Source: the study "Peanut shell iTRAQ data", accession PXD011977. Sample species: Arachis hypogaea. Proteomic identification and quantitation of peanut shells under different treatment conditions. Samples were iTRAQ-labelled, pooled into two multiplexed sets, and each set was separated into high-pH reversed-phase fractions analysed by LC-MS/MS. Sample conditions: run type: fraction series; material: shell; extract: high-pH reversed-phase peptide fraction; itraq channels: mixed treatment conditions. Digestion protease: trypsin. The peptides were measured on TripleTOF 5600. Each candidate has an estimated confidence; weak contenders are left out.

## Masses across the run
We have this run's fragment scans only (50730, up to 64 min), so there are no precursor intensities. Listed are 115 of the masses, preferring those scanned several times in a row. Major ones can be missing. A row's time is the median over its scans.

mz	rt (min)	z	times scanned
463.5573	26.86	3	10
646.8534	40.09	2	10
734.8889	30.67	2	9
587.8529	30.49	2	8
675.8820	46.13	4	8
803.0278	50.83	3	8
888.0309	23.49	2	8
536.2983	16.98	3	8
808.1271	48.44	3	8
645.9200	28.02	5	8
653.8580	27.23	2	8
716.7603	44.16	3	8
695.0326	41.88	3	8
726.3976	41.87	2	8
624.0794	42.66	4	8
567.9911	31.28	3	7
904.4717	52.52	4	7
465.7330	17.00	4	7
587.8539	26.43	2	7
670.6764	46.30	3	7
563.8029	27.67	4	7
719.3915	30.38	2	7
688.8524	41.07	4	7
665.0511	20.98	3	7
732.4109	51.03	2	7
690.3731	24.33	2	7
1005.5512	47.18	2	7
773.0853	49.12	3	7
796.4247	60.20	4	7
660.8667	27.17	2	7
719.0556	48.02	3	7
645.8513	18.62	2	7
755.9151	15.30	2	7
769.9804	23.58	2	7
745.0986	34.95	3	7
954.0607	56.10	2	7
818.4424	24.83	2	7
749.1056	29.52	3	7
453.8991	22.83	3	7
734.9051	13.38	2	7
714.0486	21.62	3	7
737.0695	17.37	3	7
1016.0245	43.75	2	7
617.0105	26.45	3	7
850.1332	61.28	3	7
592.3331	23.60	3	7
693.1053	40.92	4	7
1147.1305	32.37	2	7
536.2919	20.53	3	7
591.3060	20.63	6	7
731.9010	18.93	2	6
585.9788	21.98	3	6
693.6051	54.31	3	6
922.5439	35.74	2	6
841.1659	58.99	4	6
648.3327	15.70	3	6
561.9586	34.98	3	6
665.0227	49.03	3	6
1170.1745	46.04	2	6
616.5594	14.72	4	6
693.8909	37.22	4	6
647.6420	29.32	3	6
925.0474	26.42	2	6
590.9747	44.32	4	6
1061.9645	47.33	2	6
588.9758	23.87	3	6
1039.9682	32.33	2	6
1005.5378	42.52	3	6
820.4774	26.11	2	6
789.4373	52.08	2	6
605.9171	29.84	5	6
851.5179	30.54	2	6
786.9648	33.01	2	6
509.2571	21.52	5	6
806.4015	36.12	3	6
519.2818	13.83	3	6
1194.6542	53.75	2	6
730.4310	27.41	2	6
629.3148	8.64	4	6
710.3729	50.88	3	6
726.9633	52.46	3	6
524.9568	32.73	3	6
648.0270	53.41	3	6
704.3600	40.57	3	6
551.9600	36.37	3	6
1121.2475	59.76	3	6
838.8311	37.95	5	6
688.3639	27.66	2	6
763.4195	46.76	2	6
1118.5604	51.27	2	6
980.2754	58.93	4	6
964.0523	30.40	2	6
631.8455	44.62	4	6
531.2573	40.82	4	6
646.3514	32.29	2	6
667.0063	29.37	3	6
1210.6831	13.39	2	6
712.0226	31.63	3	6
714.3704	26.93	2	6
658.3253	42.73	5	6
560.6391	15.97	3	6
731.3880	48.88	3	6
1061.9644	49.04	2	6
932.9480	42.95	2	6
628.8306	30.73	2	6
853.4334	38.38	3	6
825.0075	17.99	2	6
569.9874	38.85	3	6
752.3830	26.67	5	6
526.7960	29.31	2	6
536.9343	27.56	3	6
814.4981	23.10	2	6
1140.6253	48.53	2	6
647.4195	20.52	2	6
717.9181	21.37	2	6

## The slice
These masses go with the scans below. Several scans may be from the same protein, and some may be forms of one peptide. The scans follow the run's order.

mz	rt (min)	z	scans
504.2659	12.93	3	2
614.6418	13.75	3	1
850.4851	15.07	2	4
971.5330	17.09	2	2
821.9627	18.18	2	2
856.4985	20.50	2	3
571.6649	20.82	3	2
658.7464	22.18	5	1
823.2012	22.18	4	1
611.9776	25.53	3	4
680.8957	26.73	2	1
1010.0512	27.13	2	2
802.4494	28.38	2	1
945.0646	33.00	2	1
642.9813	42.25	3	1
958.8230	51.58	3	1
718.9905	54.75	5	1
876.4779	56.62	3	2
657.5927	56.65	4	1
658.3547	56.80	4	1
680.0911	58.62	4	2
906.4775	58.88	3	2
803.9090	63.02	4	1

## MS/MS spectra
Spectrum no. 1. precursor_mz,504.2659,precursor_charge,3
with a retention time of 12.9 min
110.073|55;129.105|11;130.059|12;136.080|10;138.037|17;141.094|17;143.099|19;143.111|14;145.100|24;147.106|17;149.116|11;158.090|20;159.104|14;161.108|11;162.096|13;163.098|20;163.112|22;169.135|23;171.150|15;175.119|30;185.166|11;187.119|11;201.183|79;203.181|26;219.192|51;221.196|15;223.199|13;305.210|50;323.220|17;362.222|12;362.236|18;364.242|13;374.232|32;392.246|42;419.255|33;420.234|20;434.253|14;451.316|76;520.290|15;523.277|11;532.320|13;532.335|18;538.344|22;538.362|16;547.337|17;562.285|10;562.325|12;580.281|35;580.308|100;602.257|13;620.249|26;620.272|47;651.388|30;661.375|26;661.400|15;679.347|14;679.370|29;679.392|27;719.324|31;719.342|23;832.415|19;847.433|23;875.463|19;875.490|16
Peaks accounted for: 580.308 b3; 305.210 cleaved tag; 620.272 y5; 392.246 b1; 719.324 y6; 175.119 y1; 679.370 b4; 661.375 b4-H2O; 158.090 y1-NH3; 832.415 y7; 602.257 y5-H2O; 364.242 a1; 523.277 b2
Top candidate: [iTRAQ8plex]-SMGVIVDSNER (confidence 99%)
From: P-type Ca(2+) transporter (Ahy_A06g026061, A0A445CJB1)

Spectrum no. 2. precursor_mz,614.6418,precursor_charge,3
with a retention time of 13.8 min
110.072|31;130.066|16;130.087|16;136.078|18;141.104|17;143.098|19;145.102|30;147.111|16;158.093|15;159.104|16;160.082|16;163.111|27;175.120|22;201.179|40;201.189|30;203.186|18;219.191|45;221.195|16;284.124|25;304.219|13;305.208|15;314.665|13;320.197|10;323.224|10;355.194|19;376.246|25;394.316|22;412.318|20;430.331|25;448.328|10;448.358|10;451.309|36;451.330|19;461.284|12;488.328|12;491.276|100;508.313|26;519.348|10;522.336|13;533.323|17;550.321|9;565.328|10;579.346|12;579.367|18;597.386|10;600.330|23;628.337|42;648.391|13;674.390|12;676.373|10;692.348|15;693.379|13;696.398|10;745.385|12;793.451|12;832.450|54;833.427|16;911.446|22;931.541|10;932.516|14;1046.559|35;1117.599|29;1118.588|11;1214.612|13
Peaks accounted for: 491.276 b2; 832.450 y8; 628.337 b3; 1046.559 y10; 110.072 immonium H; 1117.599 y11; 376.246 b1; 284.124 internal PAD; 600.330 a3; 175.120 y1; 911.446 b6; 158.093 y1-NH3; 314.665 b3++; 674.390 y6; 488.328 y4
Top candidate: [iTRAQ8plex]-ADHPADVSAGESLLR (confidence 99%)
From: Protein NRT1/ PTR FAMILY 4.6 (Ahy_B03g062621, A0A444ZV86)

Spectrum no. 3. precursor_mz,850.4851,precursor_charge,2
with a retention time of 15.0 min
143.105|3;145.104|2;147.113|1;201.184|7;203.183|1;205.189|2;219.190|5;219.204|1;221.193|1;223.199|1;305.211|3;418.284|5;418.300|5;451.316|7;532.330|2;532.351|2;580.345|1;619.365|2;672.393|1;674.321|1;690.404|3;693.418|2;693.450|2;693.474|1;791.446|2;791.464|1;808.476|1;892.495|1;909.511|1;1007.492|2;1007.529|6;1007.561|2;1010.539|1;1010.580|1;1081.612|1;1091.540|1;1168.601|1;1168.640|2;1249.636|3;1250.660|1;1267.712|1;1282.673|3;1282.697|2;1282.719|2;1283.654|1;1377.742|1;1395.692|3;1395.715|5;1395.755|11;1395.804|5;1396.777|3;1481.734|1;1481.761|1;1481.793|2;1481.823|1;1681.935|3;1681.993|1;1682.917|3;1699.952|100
Peaks accounted for: 451.316 y1; 1007.529 b7; 418.300 b1; 1282.673 y9; 305.211 cleaved tag; 1249.636 b9; 690.404 b4; 693.450 y3; 532.330 b2; 619.365 b3; 791.446 y4-NH3; 1168.640 y8; 791.464 b5; 1010.580 y6; 1081.612 y7; 672.393 b4-H2O; 892.495 b6; 808.476 y4; 909.511 y5
Top candidate: [iTRAQ8plex]-LNSATTDLEK[iTRAQ8plex] (confidence 99%)
From: ATP synthase subunit delta', mitochondrial (DS421_19g648370, A0A6B9V7J1)

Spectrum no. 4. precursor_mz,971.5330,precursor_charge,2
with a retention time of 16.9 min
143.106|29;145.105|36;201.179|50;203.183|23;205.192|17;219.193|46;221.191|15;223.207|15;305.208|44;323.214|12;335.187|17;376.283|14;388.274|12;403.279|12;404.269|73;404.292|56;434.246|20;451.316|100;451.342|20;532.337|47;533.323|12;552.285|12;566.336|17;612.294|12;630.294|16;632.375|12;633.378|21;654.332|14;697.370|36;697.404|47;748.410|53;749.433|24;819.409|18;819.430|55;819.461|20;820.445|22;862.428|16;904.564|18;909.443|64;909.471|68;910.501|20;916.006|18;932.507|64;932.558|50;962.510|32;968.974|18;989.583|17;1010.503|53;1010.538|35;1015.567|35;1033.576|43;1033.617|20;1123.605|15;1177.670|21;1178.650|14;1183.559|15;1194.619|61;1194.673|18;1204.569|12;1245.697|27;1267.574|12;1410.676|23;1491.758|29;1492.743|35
Peaks accounted for: 451.316 y1; 909.471 y5; 1194.619 y8; 1010.503 y6; 748.410 b4; 532.337 b2; 305.208 cleaved tag; 1033.576 b7; 697.370 y3; 1015.567 b7-H2O; 962.510 precursor-H2O++; 1491.758 b11; 1410.676 y10; 633.378 b3; 819.461 b5; 566.336 y2; 1123.605 y7; 376.283 a1
Top candidate: [iTRAQ8plex]-VQTDALTPDMDK[iTRAQ8plex] (confidence 99%)
From: Patatin (Ahy_Scaffold1g107416, A0A444WVN5)

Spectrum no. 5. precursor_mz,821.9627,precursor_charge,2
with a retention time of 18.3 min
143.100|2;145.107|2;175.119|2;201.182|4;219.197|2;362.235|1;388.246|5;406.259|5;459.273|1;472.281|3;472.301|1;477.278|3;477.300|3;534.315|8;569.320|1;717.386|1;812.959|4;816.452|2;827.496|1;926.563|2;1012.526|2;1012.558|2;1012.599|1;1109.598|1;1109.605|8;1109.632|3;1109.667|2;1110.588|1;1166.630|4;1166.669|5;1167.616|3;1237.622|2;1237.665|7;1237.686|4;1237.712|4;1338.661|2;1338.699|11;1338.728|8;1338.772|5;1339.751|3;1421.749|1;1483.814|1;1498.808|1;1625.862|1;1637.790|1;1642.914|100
Peaks accounted for: 1642.914 precursor; 1109.605 y10; 534.315 b3; 1237.665 y12; 406.259 b1; 1166.630 y11; 812.959 precursor-H2O++; 477.300 b2; 472.281 y4; 816.452 y7; 1012.558 y9; 926.563 b7; 175.119 y1; 827.496 b6
Top candidate: [iTRAQ8plex]-TAGPPVVMNPISR (confidence 99%)
From: Ozone-responsive stress-related protein (Ahy_A06g026759, A0A445CLI3)

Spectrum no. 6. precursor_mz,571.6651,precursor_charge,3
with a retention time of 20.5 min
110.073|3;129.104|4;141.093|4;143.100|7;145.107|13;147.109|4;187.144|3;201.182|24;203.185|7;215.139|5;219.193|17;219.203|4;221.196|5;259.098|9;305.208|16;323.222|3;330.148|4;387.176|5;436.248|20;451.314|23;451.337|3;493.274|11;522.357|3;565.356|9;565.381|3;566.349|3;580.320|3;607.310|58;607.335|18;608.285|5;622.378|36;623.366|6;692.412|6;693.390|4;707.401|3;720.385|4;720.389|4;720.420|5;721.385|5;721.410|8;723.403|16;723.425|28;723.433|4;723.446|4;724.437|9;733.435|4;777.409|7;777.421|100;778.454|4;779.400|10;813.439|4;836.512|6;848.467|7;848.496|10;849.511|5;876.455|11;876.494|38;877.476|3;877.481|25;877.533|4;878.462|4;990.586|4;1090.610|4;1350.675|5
Peaks accounted for: 777.421 b5; 607.310 b3; 876.494 b6; 622.378 y3; 451.314 y1; 436.248 b1; 305.208 cleaved tag; 493.274 b2; 724.437 y4 13C; 565.356 y2; 836.512 y5; 215.139 internal IT; 723.433 y4; 720.389 b4; 1090.610 b8; 187.144 internal IT-CO
Top candidate: [iTRAQ8plex]-MGNIGVITGNK[iTRAQ8plex] via the M+1 peak (confidence 99%)
From: Peroxidase (Ahy_B04g069825, A0A444ZDN9)

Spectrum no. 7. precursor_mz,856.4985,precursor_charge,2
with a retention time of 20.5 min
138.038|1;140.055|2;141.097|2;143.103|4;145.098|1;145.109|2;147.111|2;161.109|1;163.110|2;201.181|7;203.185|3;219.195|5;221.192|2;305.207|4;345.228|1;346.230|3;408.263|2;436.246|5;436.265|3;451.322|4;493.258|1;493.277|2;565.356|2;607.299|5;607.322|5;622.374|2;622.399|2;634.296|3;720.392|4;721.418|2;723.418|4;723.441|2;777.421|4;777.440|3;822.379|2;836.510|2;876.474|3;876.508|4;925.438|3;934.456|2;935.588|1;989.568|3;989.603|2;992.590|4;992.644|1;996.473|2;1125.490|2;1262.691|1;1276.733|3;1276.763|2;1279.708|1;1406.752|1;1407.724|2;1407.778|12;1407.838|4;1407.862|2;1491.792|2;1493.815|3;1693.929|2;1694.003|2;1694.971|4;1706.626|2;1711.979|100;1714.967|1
Peaks accounted for: 436.246 b1; 607.322 b3; 876.508 b6; 451.322 y1; 777.421 b5; 992.590 y7; 720.392 b4; 989.568 b7; 836.510 y5; 622.374 y3; 493.277 b2; 723.441 y4; 1276.763 y10; 565.356 y2; 408.263 a1; 935.588 y6
Top candidate: [iTRAQ8plex]-MGNIGVITGNK[iTRAQ8plex] (confidence 99%)
From: Peroxidase (Ahy_B04g069825, A0A444ZDN9)

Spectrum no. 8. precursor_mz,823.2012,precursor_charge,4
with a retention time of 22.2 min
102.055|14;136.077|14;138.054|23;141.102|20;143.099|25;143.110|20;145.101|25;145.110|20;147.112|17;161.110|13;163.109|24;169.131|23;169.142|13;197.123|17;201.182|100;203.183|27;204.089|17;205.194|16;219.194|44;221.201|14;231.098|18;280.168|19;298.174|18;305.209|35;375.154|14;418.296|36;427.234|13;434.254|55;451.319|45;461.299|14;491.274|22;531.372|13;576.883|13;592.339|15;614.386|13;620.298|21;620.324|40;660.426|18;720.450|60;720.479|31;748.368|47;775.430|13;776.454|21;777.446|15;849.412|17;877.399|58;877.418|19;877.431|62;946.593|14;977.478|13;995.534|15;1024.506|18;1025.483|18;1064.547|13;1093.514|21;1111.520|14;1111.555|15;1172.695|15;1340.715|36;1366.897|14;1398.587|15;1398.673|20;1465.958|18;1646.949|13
Peaks accounted for: 720.450 y4; 434.254 b1; 748.368 b4; 451.319 y1; 620.324 b3; 491.274 b2; 1093.514 b7-H2O; 877.418 b5; 280.168 internal PVT-H2O; 1465.958 y8; 1024.506 b6; 298.174 internal PVT; 1111.520 b7; 102.055 immonium E; 946.593 y12++; 375.154 internal STAD; 1366.897 y7; 576.883 y5++
Top candidate: [iTRAQ8plex]-EGEQEFSTADPVTEVTIK[iTRAQ8plex]PATK[iTRAQ8plex] (confidence 99%)
From: Patellin-3 (Ahy_A03g015856, A0A445E1H1)

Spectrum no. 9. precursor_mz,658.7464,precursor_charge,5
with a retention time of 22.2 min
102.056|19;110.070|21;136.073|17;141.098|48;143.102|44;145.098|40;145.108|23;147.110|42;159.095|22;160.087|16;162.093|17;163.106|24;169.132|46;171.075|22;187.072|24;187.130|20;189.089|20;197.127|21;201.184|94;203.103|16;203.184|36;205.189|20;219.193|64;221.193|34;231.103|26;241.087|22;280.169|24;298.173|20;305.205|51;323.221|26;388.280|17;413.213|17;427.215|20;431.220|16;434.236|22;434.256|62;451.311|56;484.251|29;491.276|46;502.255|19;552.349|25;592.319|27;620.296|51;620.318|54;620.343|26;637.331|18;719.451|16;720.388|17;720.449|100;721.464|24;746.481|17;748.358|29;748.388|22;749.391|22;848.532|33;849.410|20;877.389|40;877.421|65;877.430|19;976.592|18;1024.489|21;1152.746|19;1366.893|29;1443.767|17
The same neutral mass as scan 8, in a different charge state and at about the same time. Recurring here: scan 8's b1, b2, b3, b5, b6, y1, y4 and y7.
Peaks accounted for: 720.449 y4; 877.421 b5; 434.256 b1; 451.311 y1; 620.318 b3; 491.276 b2; 848.532 y10++; 1366.893 y7; 592.319 a3; 748.388 b4; 1024.489 b6; 102.056 immonium E; 1152.746 y5; 720.388 a4
Top candidate: [iTRAQ8plex]-EGEQEFSTADPVTEVTIK[iTRAQ8plex]PATK[iTRAQ8plex] (confidence 99%)
From: Patellin-3 (Ahy_A03g015856, A0A445E1H1)

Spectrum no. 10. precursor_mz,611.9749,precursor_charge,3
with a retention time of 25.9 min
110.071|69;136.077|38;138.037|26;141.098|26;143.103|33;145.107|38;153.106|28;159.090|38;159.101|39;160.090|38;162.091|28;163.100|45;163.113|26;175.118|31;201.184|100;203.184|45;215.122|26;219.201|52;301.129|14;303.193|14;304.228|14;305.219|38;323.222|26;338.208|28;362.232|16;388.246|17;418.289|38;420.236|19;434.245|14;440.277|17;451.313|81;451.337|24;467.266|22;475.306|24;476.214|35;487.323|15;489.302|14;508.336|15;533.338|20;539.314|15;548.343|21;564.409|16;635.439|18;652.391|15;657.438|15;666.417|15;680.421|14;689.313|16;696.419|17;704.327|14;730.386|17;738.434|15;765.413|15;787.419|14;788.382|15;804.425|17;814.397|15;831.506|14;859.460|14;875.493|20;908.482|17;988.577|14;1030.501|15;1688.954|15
Peaks accounted for: 476.214 y4; 175.118 y1; 338.208 b3++; 875.493 b5; 1030.501 y10; 988.577 b6; 787.419 b4-NH3; 704.327 y6
Top candidate: [iTRAQ8plex]-RVDEALAALDEGDR (confidence 90%)
From: Exocyst component Exo84 C-terminal domain-containing protein (Ahy_A04g021643, A0A445DLH5)

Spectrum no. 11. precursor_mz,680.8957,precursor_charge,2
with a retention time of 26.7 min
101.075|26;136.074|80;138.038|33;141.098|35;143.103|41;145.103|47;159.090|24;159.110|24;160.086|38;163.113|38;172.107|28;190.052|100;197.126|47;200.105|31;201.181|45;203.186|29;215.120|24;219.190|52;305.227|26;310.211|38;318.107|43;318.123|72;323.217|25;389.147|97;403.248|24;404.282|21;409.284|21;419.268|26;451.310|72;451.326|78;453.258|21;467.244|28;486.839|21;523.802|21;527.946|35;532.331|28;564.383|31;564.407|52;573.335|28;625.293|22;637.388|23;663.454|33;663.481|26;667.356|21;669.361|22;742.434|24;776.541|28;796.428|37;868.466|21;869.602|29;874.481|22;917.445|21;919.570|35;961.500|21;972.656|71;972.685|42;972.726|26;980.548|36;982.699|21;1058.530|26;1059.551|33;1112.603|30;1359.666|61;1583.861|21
Peaks accounted for: 190.052 b1; 389.147 b3; 451.310 y1; 564.407 y2; 318.107 b2; 972.685 y6; 310.211 internal PVL; 776.541 y4; 663.481 y3; 486.839 y6++
Top candidate: [Acetyl]-M[Oxidation]QAPVLVLK[iTRAQ8plex] (confidence 99%)
From: T-complex protein 1 subunit gamma (Ahy_B09g097473, A0A444XPS3)

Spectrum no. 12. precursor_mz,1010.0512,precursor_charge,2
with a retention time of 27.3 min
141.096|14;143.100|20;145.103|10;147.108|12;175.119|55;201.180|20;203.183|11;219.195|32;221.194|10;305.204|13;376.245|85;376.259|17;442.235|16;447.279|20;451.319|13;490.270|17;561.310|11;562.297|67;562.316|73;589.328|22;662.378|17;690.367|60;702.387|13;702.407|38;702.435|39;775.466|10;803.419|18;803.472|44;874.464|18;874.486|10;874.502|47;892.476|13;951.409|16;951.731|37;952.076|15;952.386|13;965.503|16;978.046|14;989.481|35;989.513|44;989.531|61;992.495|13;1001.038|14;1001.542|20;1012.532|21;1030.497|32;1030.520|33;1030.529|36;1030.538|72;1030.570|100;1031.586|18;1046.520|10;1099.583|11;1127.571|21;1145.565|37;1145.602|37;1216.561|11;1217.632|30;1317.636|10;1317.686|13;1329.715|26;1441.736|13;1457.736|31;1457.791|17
Peaks accounted for: 376.245 b1; 562.316 b3; 1030.538 y10; 690.367 b4; 175.119 y1; 989.513 b7; 803.472 b5; 702.407 y6; 1145.565 y11; 1145.602 b9; 1457.736 y14; 1329.715 y13; 589.328 y5; 1012.532 y10-H2O; 1127.571 y11-H2O; 447.279 b2; 1001.542 precursor-NH3++; 874.464 y8; 490.270 y4; 1001.038 precursor-H2O++; 1046.520 b8; 1317.636 b11; 874.486 b6
Top candidate: [iTRAQ8plex]-AADQLAN[Deamidated]GVGDIVISDR (confidence 90%)
From: ABC transporter domain-containing protein (Ahy_A08g039361, A0A445BWK1)

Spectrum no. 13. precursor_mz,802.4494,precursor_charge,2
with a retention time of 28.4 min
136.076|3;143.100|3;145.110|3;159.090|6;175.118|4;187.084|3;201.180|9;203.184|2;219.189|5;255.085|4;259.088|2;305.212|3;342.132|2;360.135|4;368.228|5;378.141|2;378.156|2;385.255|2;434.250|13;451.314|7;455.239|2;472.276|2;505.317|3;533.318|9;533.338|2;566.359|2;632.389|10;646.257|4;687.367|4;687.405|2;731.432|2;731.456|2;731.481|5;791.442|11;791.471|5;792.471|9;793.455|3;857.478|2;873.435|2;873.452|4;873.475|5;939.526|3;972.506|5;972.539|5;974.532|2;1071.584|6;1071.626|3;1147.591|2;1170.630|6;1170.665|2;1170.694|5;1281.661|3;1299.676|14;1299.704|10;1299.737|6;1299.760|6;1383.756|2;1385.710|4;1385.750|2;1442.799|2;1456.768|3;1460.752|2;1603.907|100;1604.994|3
Peaks accounted for: 1603.907 precursor; 434.250 b1; 632.389 b3; 533.318 b2; 159.090 immonium W; 1071.584 y10; 972.539 y9; 368.228 y3-NH3; 175.118 y1; 873.452 y8; 687.367 y7; 305.212 cleaved tag; 793.455 precursor-H2O++; 505.317 a2; 1170.665 y11; 731.456 b4; 385.255 y3; 472.276 y4
Top candidate: [iTRAQ8plex]-EVVVWGTGSPLR (confidence 99%)
From: GDP-L-fucose synthase (Ahy_B04g071226, A0A444ZK95)

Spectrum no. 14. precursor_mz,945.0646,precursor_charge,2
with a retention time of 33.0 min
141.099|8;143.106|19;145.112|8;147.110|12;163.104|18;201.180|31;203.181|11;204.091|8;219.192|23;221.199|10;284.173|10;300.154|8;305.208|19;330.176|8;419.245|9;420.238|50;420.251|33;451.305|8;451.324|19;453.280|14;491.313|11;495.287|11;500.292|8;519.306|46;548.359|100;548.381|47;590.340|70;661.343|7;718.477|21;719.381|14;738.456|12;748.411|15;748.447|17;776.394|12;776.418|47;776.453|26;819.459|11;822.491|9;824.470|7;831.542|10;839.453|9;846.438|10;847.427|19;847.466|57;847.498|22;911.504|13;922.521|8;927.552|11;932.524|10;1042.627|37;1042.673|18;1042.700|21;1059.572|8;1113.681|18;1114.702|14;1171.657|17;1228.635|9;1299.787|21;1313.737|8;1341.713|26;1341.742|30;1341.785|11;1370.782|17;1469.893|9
Peaks accounted for: 590.340 b3; 847.466 b5; 420.238 b1; 548.381 y2; 776.418 b4; 519.306 b2; 1341.742 b10; 1299.787 y9; 718.477 y4; 451.324 y1; 1042.673 y7; 1113.681 y8; 1171.657 b8; 491.313 a2; 1469.893 y11
Top candidate: [iTRAQ8plex]-DVAWAPNLGLPK[iTRAQ8plex] (confidence 99%)
From: Phosphatidate cytidylyltransferase (Ahy_A07g031246, A0A445C3C3)

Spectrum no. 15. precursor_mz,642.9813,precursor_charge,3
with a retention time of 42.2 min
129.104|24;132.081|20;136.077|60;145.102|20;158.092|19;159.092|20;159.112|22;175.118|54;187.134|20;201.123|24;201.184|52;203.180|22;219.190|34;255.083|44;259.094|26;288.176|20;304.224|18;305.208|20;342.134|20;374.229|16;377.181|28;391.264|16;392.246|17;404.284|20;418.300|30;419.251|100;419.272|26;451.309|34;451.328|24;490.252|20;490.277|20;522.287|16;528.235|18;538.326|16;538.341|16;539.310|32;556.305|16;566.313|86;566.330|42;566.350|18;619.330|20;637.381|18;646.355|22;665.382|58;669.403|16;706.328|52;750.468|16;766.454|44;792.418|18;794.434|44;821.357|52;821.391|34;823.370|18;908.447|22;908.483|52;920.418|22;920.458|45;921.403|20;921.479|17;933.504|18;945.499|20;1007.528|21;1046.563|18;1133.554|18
Peaks accounted for: 419.251 b1; 665.382 b3; 175.118 y1; 706.328 y6; 821.357 y7; 908.483 b5; 794.434 b4; 566.330 b2; 377.181 y3; 920.418 y8; 1007.528 b6; 490.252 y4; 158.092 y1-NH3; 637.381 a3; 1133.554 y10; 538.326 a2; 391.264 a1
Top candidate: [iTRAQ8plex]-NFVENVVDSELSDR (confidence 99%)
From: Cytochrome P450 (Ahy_A06g026365, A0A445CKA7)

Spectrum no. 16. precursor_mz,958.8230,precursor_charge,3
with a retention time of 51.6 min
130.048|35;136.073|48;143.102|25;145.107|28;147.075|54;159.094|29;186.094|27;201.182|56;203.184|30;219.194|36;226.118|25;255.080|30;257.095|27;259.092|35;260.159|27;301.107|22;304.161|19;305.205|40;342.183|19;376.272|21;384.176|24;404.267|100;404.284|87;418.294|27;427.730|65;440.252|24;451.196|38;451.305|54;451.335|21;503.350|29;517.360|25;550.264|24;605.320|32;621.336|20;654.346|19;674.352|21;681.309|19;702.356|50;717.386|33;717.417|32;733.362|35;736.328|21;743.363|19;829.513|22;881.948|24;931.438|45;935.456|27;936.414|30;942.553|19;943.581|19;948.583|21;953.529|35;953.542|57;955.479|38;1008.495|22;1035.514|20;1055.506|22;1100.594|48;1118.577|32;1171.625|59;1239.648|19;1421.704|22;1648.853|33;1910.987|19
Peaks accounted for: 404.284 b1; 427.730 b5++; 1171.625 b8; 147.075 y1; 702.356 b10-H2O++; 1100.594 b7; 136.073 immonium Y; 955.479 b14++; 953.529 b6; 130.048 y1-NH3; 1648.853 b12; 717.417 b4; 260.159 y2; 881.948 b13++; 1421.704 b10
Top candidate: [iTRAQ8plex]-VPSEHVFAYSVQNFIQGDEYIQ (confidence 99%)
From: pectinesterase (Ahy_A03g012114, A0A445DSJ9)

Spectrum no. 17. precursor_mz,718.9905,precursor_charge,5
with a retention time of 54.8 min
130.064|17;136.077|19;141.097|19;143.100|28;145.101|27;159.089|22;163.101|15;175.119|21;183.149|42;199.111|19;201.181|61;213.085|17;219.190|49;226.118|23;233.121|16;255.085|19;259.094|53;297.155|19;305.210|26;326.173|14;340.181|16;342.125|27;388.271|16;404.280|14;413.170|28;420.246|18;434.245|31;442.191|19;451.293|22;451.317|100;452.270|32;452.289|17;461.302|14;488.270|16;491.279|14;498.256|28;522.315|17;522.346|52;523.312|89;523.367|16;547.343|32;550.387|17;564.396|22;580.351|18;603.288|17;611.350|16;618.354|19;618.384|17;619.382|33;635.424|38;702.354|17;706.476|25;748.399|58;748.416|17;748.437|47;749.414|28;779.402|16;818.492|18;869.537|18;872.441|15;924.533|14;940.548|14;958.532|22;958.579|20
Peaks accounted for: 451.317 y1; 523.312 b2; 522.346 y2; 748.437 b4; 305.210 cleaved tag; 706.476 y4; 159.089 immonium W; 958.579 b6; 136.077 immonium Y; 442.191 internal EPTN; 297.155 internal APQ; 869.537 y5; 452.289 b1; 940.548 b6-H2O
Top candidate: [iTRAQ8plex]-FAPQPIPEDALLTGPLEPTNEWYAIAK[iTRAQ8plex] via the M+1 peak (confidence 60%) / [iTRAQ8plex]-FAPQPIPEDALLTGPLEPTN[Deamidated]EWYAIAK[iTRAQ8plex] (confidence 25%)
A deamidated peptide is hard to tell from a heavier isotope of the unmodified one.
From: GDP-L-fucose synthase (Ahy_B04g071226, A0A444ZK95)

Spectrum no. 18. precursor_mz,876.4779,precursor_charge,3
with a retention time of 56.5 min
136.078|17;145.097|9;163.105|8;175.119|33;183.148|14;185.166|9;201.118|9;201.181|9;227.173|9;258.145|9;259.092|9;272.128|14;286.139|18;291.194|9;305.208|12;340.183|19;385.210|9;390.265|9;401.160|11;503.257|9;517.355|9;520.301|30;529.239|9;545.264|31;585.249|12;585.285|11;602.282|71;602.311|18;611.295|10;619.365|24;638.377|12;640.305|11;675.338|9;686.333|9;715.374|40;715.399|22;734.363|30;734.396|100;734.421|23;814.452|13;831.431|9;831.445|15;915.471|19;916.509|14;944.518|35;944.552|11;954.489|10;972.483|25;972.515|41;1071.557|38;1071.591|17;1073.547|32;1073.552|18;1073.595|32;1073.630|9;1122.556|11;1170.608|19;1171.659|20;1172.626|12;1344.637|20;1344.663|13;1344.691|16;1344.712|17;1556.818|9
Peaks accounted for: 734.396 b4; 602.282 y6; 972.515 y10; 715.374 y7; 175.119 y1; 1073.595 b7; 545.264 y5; 520.301 b2; 619.365 b3; 915.471 y9; 340.183 internal PIE; 286.139 internal EVG; 1071.591 y11; 1344.691 b10; 831.445 b5; 814.452 y8; 1172.626 b8; 944.552 b6; 954.489 y10-H2O; 258.145 internal VGT; 385.210 internal VGDI; 1556.818 b12
Top candidate: [iTRAQ8plex]-TNVDPIEVGDIVVGTVLGPGSER (confidence 99%)
From: acetyl-CoA C-acyltransferase (Ahy_A02g007440, A0A445EC89)

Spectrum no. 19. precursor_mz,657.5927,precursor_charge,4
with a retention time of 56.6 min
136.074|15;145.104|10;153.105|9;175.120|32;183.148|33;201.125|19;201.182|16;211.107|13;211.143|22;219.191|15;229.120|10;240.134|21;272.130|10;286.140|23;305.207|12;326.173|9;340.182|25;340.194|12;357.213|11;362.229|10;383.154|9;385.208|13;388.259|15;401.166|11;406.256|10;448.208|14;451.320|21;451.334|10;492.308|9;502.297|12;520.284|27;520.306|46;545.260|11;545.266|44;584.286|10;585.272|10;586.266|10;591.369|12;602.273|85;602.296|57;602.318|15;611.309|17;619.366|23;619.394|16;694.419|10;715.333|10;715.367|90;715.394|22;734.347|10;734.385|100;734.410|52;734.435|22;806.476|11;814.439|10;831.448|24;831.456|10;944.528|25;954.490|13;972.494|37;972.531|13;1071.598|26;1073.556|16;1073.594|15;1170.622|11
The same neutral mass as scan 18, at another charge and at about the same time. Recurring here: scan 18's b7, y1, y5, y6, y7, y8, y10 and y11.
Peaks accounted for: 715.367 y7; 602.296 y6; 734.410 b4; 520.306 b2; 545.266 y5; 972.494 y10; 183.148 internal PI-CO; 175.120 y1; 1071.598 y11; 944.528 b6; 831.448 b5; 619.366 b3; 286.140 internal EVG; 211.143 internal PI; 1073.594 b7; 448.208 y4; 385.208 internal VGDI; 954.490 y10-H2O; 211.107 internal EV-H2O; 502.297 b2-H2O; 591.369 a3; 357.213 internal VVGT; 401.166 internal EVGD; 406.256 b1; 584.286 y6-H2O; 229.120 internal EV; 585.272 y6-NH3; 814.439 y8; 326.173 internal DPI; 492.308 a2
Top candidate: [iTRAQ8plex]-TNVDPIEVGDIVVGTVLGPGSER (confidence 99%)
From: acetyl-CoA C-acyltransferase (Ahy_A02g007440, A0A445EC89)

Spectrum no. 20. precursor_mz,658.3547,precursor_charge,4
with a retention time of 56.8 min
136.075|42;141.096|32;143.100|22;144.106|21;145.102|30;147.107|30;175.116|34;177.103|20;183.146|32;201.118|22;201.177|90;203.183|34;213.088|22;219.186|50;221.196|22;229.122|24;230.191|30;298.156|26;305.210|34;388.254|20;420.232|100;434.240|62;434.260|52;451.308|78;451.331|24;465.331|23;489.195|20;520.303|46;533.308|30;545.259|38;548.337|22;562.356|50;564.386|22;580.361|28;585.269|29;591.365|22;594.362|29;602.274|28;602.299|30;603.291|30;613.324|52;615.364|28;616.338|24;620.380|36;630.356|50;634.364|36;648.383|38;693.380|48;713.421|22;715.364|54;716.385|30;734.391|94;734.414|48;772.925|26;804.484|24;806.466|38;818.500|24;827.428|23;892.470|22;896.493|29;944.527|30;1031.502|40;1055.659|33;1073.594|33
Peaks accounted for: 734.391 b4; 715.364 y7; 520.303 b2; 545.259 y5; 175.116 y1; 305.210 cleaved tag; 1073.594 b7; 716.385 b4-H2O; 602.299 y6; 944.527 b6; 585.269 y6-NH3; 591.365 a3
Top candidate: [iTRAQ8plex]-TNVDPIEVGDIVVGTVLGPGSER via the M+3 peak (confidence 90%)
From: acetyl-CoA C-acyltransferase (Ahy_A02g007440, A0A445EC89)

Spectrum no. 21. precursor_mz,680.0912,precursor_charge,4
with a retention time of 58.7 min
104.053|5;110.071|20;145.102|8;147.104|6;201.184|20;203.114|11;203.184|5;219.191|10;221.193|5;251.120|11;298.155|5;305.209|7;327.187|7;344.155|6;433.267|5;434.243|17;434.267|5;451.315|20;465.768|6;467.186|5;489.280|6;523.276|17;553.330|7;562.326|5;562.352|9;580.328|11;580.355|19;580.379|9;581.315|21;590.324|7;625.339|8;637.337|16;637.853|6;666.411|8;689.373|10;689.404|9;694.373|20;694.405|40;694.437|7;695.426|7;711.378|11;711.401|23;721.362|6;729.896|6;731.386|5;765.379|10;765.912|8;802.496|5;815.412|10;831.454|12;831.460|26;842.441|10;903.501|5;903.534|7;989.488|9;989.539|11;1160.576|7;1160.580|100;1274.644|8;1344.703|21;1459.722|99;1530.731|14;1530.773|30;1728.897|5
Peaks accounted for: 1160.580 b7; 1459.722 b10; 694.405 b3; 1530.773 b11; 831.460 b4; 711.401 y3; 1344.703 b9; 581.315 b2; 110.071 immonium H; 451.315 y1; 694.373 y3-NH3; 580.355 y2; 523.276 b6++; 637.337 b8++; 815.412 b12++; 842.441 y4; 989.488 y5; 562.352 y2-H2O; 666.411 a3; 305.209 cleaved tag; 553.330 a2; 721.362 b10-H2O++; 465.768 b5++; 467.186 internal HVDD; 104.053 immonium M; 1728.897 b13
Top candidate: [iTRAQ8plex]-EFLHVDDLADAVVFMMEK[iTRAQ8plex] (confidence 99%)
From: GDP-L-fucose synthase (Ahy_B04g071226, A0A444ZK95)

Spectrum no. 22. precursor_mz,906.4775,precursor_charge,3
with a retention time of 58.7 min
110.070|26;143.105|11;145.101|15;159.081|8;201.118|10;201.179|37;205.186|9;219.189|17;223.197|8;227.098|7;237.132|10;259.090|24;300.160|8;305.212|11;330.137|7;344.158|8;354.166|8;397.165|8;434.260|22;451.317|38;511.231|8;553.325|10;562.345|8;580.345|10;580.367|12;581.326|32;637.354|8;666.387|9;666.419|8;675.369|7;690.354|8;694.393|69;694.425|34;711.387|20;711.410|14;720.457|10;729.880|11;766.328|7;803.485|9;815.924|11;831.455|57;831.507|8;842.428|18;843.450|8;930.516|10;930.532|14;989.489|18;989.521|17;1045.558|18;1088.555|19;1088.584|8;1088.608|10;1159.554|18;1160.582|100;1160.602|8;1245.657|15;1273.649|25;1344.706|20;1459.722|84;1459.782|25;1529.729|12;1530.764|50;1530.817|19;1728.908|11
The same neutral mass as scan 21, at another charge and at about the same time. Shared peaks include scan 21's b9, b10, b11, b13, y1, y2, y3 and y4.
Peaks accounted for: 1160.582 b7; 1459.722 b10; 831.455 b4; 1530.764 b11; 451.317 y1; 581.326 b2; 110.070 immonium H; 1273.649 b8; 434.260 b1; 1344.706 b9; 842.428 y4; 1045.558 b6; 989.521 y5; 711.410 y3; 930.532 b5; 580.367 y2; 305.212 cleaved tag; 1728.908 b13; 553.325 a2; 237.132 internal HV; 666.419 a3; 562.345 y2-H2O; 1088.584 y6
Top candidate: [iTRAQ8plex]-EFLHVDDLADAVVFMMEK[iTRAQ8plex] (confidence 99%)
From: GDP-L-fucose synthase (Ahy_B04g071226, A0A444ZK95)

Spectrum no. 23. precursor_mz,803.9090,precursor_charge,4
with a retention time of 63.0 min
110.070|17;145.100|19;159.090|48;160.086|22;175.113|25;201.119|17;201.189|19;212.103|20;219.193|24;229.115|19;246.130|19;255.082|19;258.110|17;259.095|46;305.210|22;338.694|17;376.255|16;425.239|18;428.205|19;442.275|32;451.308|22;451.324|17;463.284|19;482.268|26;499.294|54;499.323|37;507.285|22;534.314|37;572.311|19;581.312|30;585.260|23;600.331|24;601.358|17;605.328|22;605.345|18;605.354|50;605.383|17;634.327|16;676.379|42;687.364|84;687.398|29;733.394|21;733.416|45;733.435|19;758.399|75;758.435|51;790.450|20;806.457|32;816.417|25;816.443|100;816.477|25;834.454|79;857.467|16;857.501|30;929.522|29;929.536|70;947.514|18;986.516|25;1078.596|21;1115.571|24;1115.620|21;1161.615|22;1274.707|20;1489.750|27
Peaks accounted for: 816.443 b7-H2O; 834.454 b7; 929.536 b8-H2O; 499.294 y5; 605.354 b4; 159.090 immonium W; 733.416 b6; 534.314 b3; 442.275 y4; 1489.750 y15; 482.268 y5-NH3; 986.516 y10; 1115.571 y11; 305.210 cleaved tag; 1161.615 b10-H2O; 1078.596 b9; 1274.707 b11-H2O; 212.103 internal GPG; 857.467 y9; 376.255 b1
Top candidate: [iTRAQ8plex]-AASAAGTIMTLSSWATSSVEEVASTGPGIR (confidence 70%) / [iTRAQ8plex]-ASAAAGTIMTLSSWATSSVEEVASTGPGIR (confidence 20%)
More than one sequence is compatible with the scan.
From: (S)-2-hydroxy-acid oxidase (Ahy_A07g036955, A0A445CHH2), if the peptide is right

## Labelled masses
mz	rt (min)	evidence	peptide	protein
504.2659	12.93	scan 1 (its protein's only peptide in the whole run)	[iTRAQ8plex]-SMGVIVDSNER	P-type Ca(2+) transporter (A0A445CJB1) (rests on one peptide)
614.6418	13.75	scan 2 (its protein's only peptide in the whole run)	[iTRAQ8plex]-ADHPADVSAGESLLR	Protein NRT1/ PTR FAMILY 4.6 (A0A444ZV86) (rests on one peptide)
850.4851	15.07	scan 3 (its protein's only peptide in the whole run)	[iTRAQ8plex]-LNSATTDLEK[iTRAQ8plex]	ATP synthase subunit delta', mitochondrial (A0A6B9V7J1) (rests on one peptide)
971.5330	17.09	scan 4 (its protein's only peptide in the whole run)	[iTRAQ8plex]-VQTDALTPDMDK[iTRAQ8plex]	Patatin (A0A444WVN5) (rests on one peptide)
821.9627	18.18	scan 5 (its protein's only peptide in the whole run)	[iTRAQ8plex]-TAGPPVVMNPISR	Ozone-responsive stress-related protein (A0A445CLI3) (rests on one peptide)
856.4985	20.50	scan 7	[iTRAQ8plex]-MGNIGVITGNK[iTRAQ8plex]	Peroxidase (A0A444ZDN9)
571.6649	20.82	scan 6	[iTRAQ8plex]-MGNIGVITGNK[iTRAQ8plex] via the M+1 peak	Peroxidase (A0A444ZDN9)
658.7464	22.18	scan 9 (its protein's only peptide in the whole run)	[iTRAQ8plex]-EGEQEFSTADPVTEVTIK[iTRAQ8plex]PATK[iTRAQ8plex]	Patellin-3 (A0A445E1H1) (rests on one peptide)
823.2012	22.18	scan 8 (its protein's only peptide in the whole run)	[iTRAQ8plex]-EGEQEFSTADPVTEVTIK[iTRAQ8plex]PATK[iTRAQ8plex]	Patellin-3 (A0A445E1H1) (rests on one peptide)
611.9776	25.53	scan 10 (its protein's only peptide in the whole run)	[iTRAQ8plex]-RVDEALAALDEGDR	Exocyst component Exo84 C-terminal domain-containing protein (A0A445DLH5) (rests on one peptide)
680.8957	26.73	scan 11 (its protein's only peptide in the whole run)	[Acetyl]-M[Oxidation]QAPVLVLK[iTRAQ8plex]	T-complex protein 1 subunit gamma (A0A444XPS3) (rests on one peptide)
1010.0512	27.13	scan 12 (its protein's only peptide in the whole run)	[iTRAQ8plex]-AADQLAN[Deamidated]GVGDIVISDR	ABC transporter domain-containing protein (A0A445BWK1) (rests on one peptide)
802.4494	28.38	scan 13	[iTRAQ8plex]-EVVVWGTGSPLR	GDP-L-fucose synthase (A0A444ZK95)
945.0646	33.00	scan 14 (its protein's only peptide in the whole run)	[iTRAQ8plex]-DVAWAPNLGLPK[iTRAQ8plex]	Phosphatidate cytidylyltransferase (A0A445C3C3) (rests on one peptide)
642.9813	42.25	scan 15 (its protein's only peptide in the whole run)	[iTRAQ8plex]-NFVENVVDSELSDR	Cytochrome P450 (A0A445CKA7) (rests on one peptide)
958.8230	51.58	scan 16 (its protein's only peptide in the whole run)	[iTRAQ8plex]-VPSEHVFAYSVQNFIQGDEYIQ	pectinesterase (A0A445DSJ9) (rests on one peptide)
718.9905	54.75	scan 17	[iTRAQ8plex]-FAPQPIPEDALLTGPLEPTNEWYAIAK[iTRAQ8plex] via the M+1 peak (uncertain)	GDP-L-fucose synthase (A0A444ZK95)
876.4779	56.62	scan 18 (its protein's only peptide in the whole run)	[iTRAQ8plex]-TNVDPIEVGDIVVGTVLGPGSER	acetyl-CoA C-acyltransferase (A0A445EC89) (rests on one peptide)
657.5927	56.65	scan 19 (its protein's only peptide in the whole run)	[iTRAQ8plex]-TNVDPIEVGDIVVGTVLGPGSER	acetyl-CoA C-acyltransferase (A0A445EC89) (rests on one peptide)
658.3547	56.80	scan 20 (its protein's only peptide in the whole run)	[iTRAQ8plex]-TNVDPIEVGDIVVGTVLGPGSER via the M+3 peak	acetyl-CoA C-acyltransferase (A0A445EC89) (rests on one peptide)
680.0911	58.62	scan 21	[iTRAQ8plex]-EFLHVDDLADAVVFMMEK[iTRAQ8plex]	GDP-L-fucose synthase (A0A444ZK95)
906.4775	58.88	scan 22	[iTRAQ8plex]-EFLHVDDLADAVVFMMEK[iTRAQ8plex]	GDP-L-fucose synthase (A0A444ZK95)
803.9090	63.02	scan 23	[iTRAQ8plex]-AASAAGTIMTLSSWATSSVEEVASTGPGIR (uncertain)	(S)-2-hydroxy-acid oxidase (A0A445CHH2), if the peptide is right

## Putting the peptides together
- Scans 13, 17, 21 and 22: 3 peptides of GDP-L-fucose synthase (Ahy_B04g071226, A0A444ZK95). These scans cover residues 207-233 and 291-320 of its 402 residues.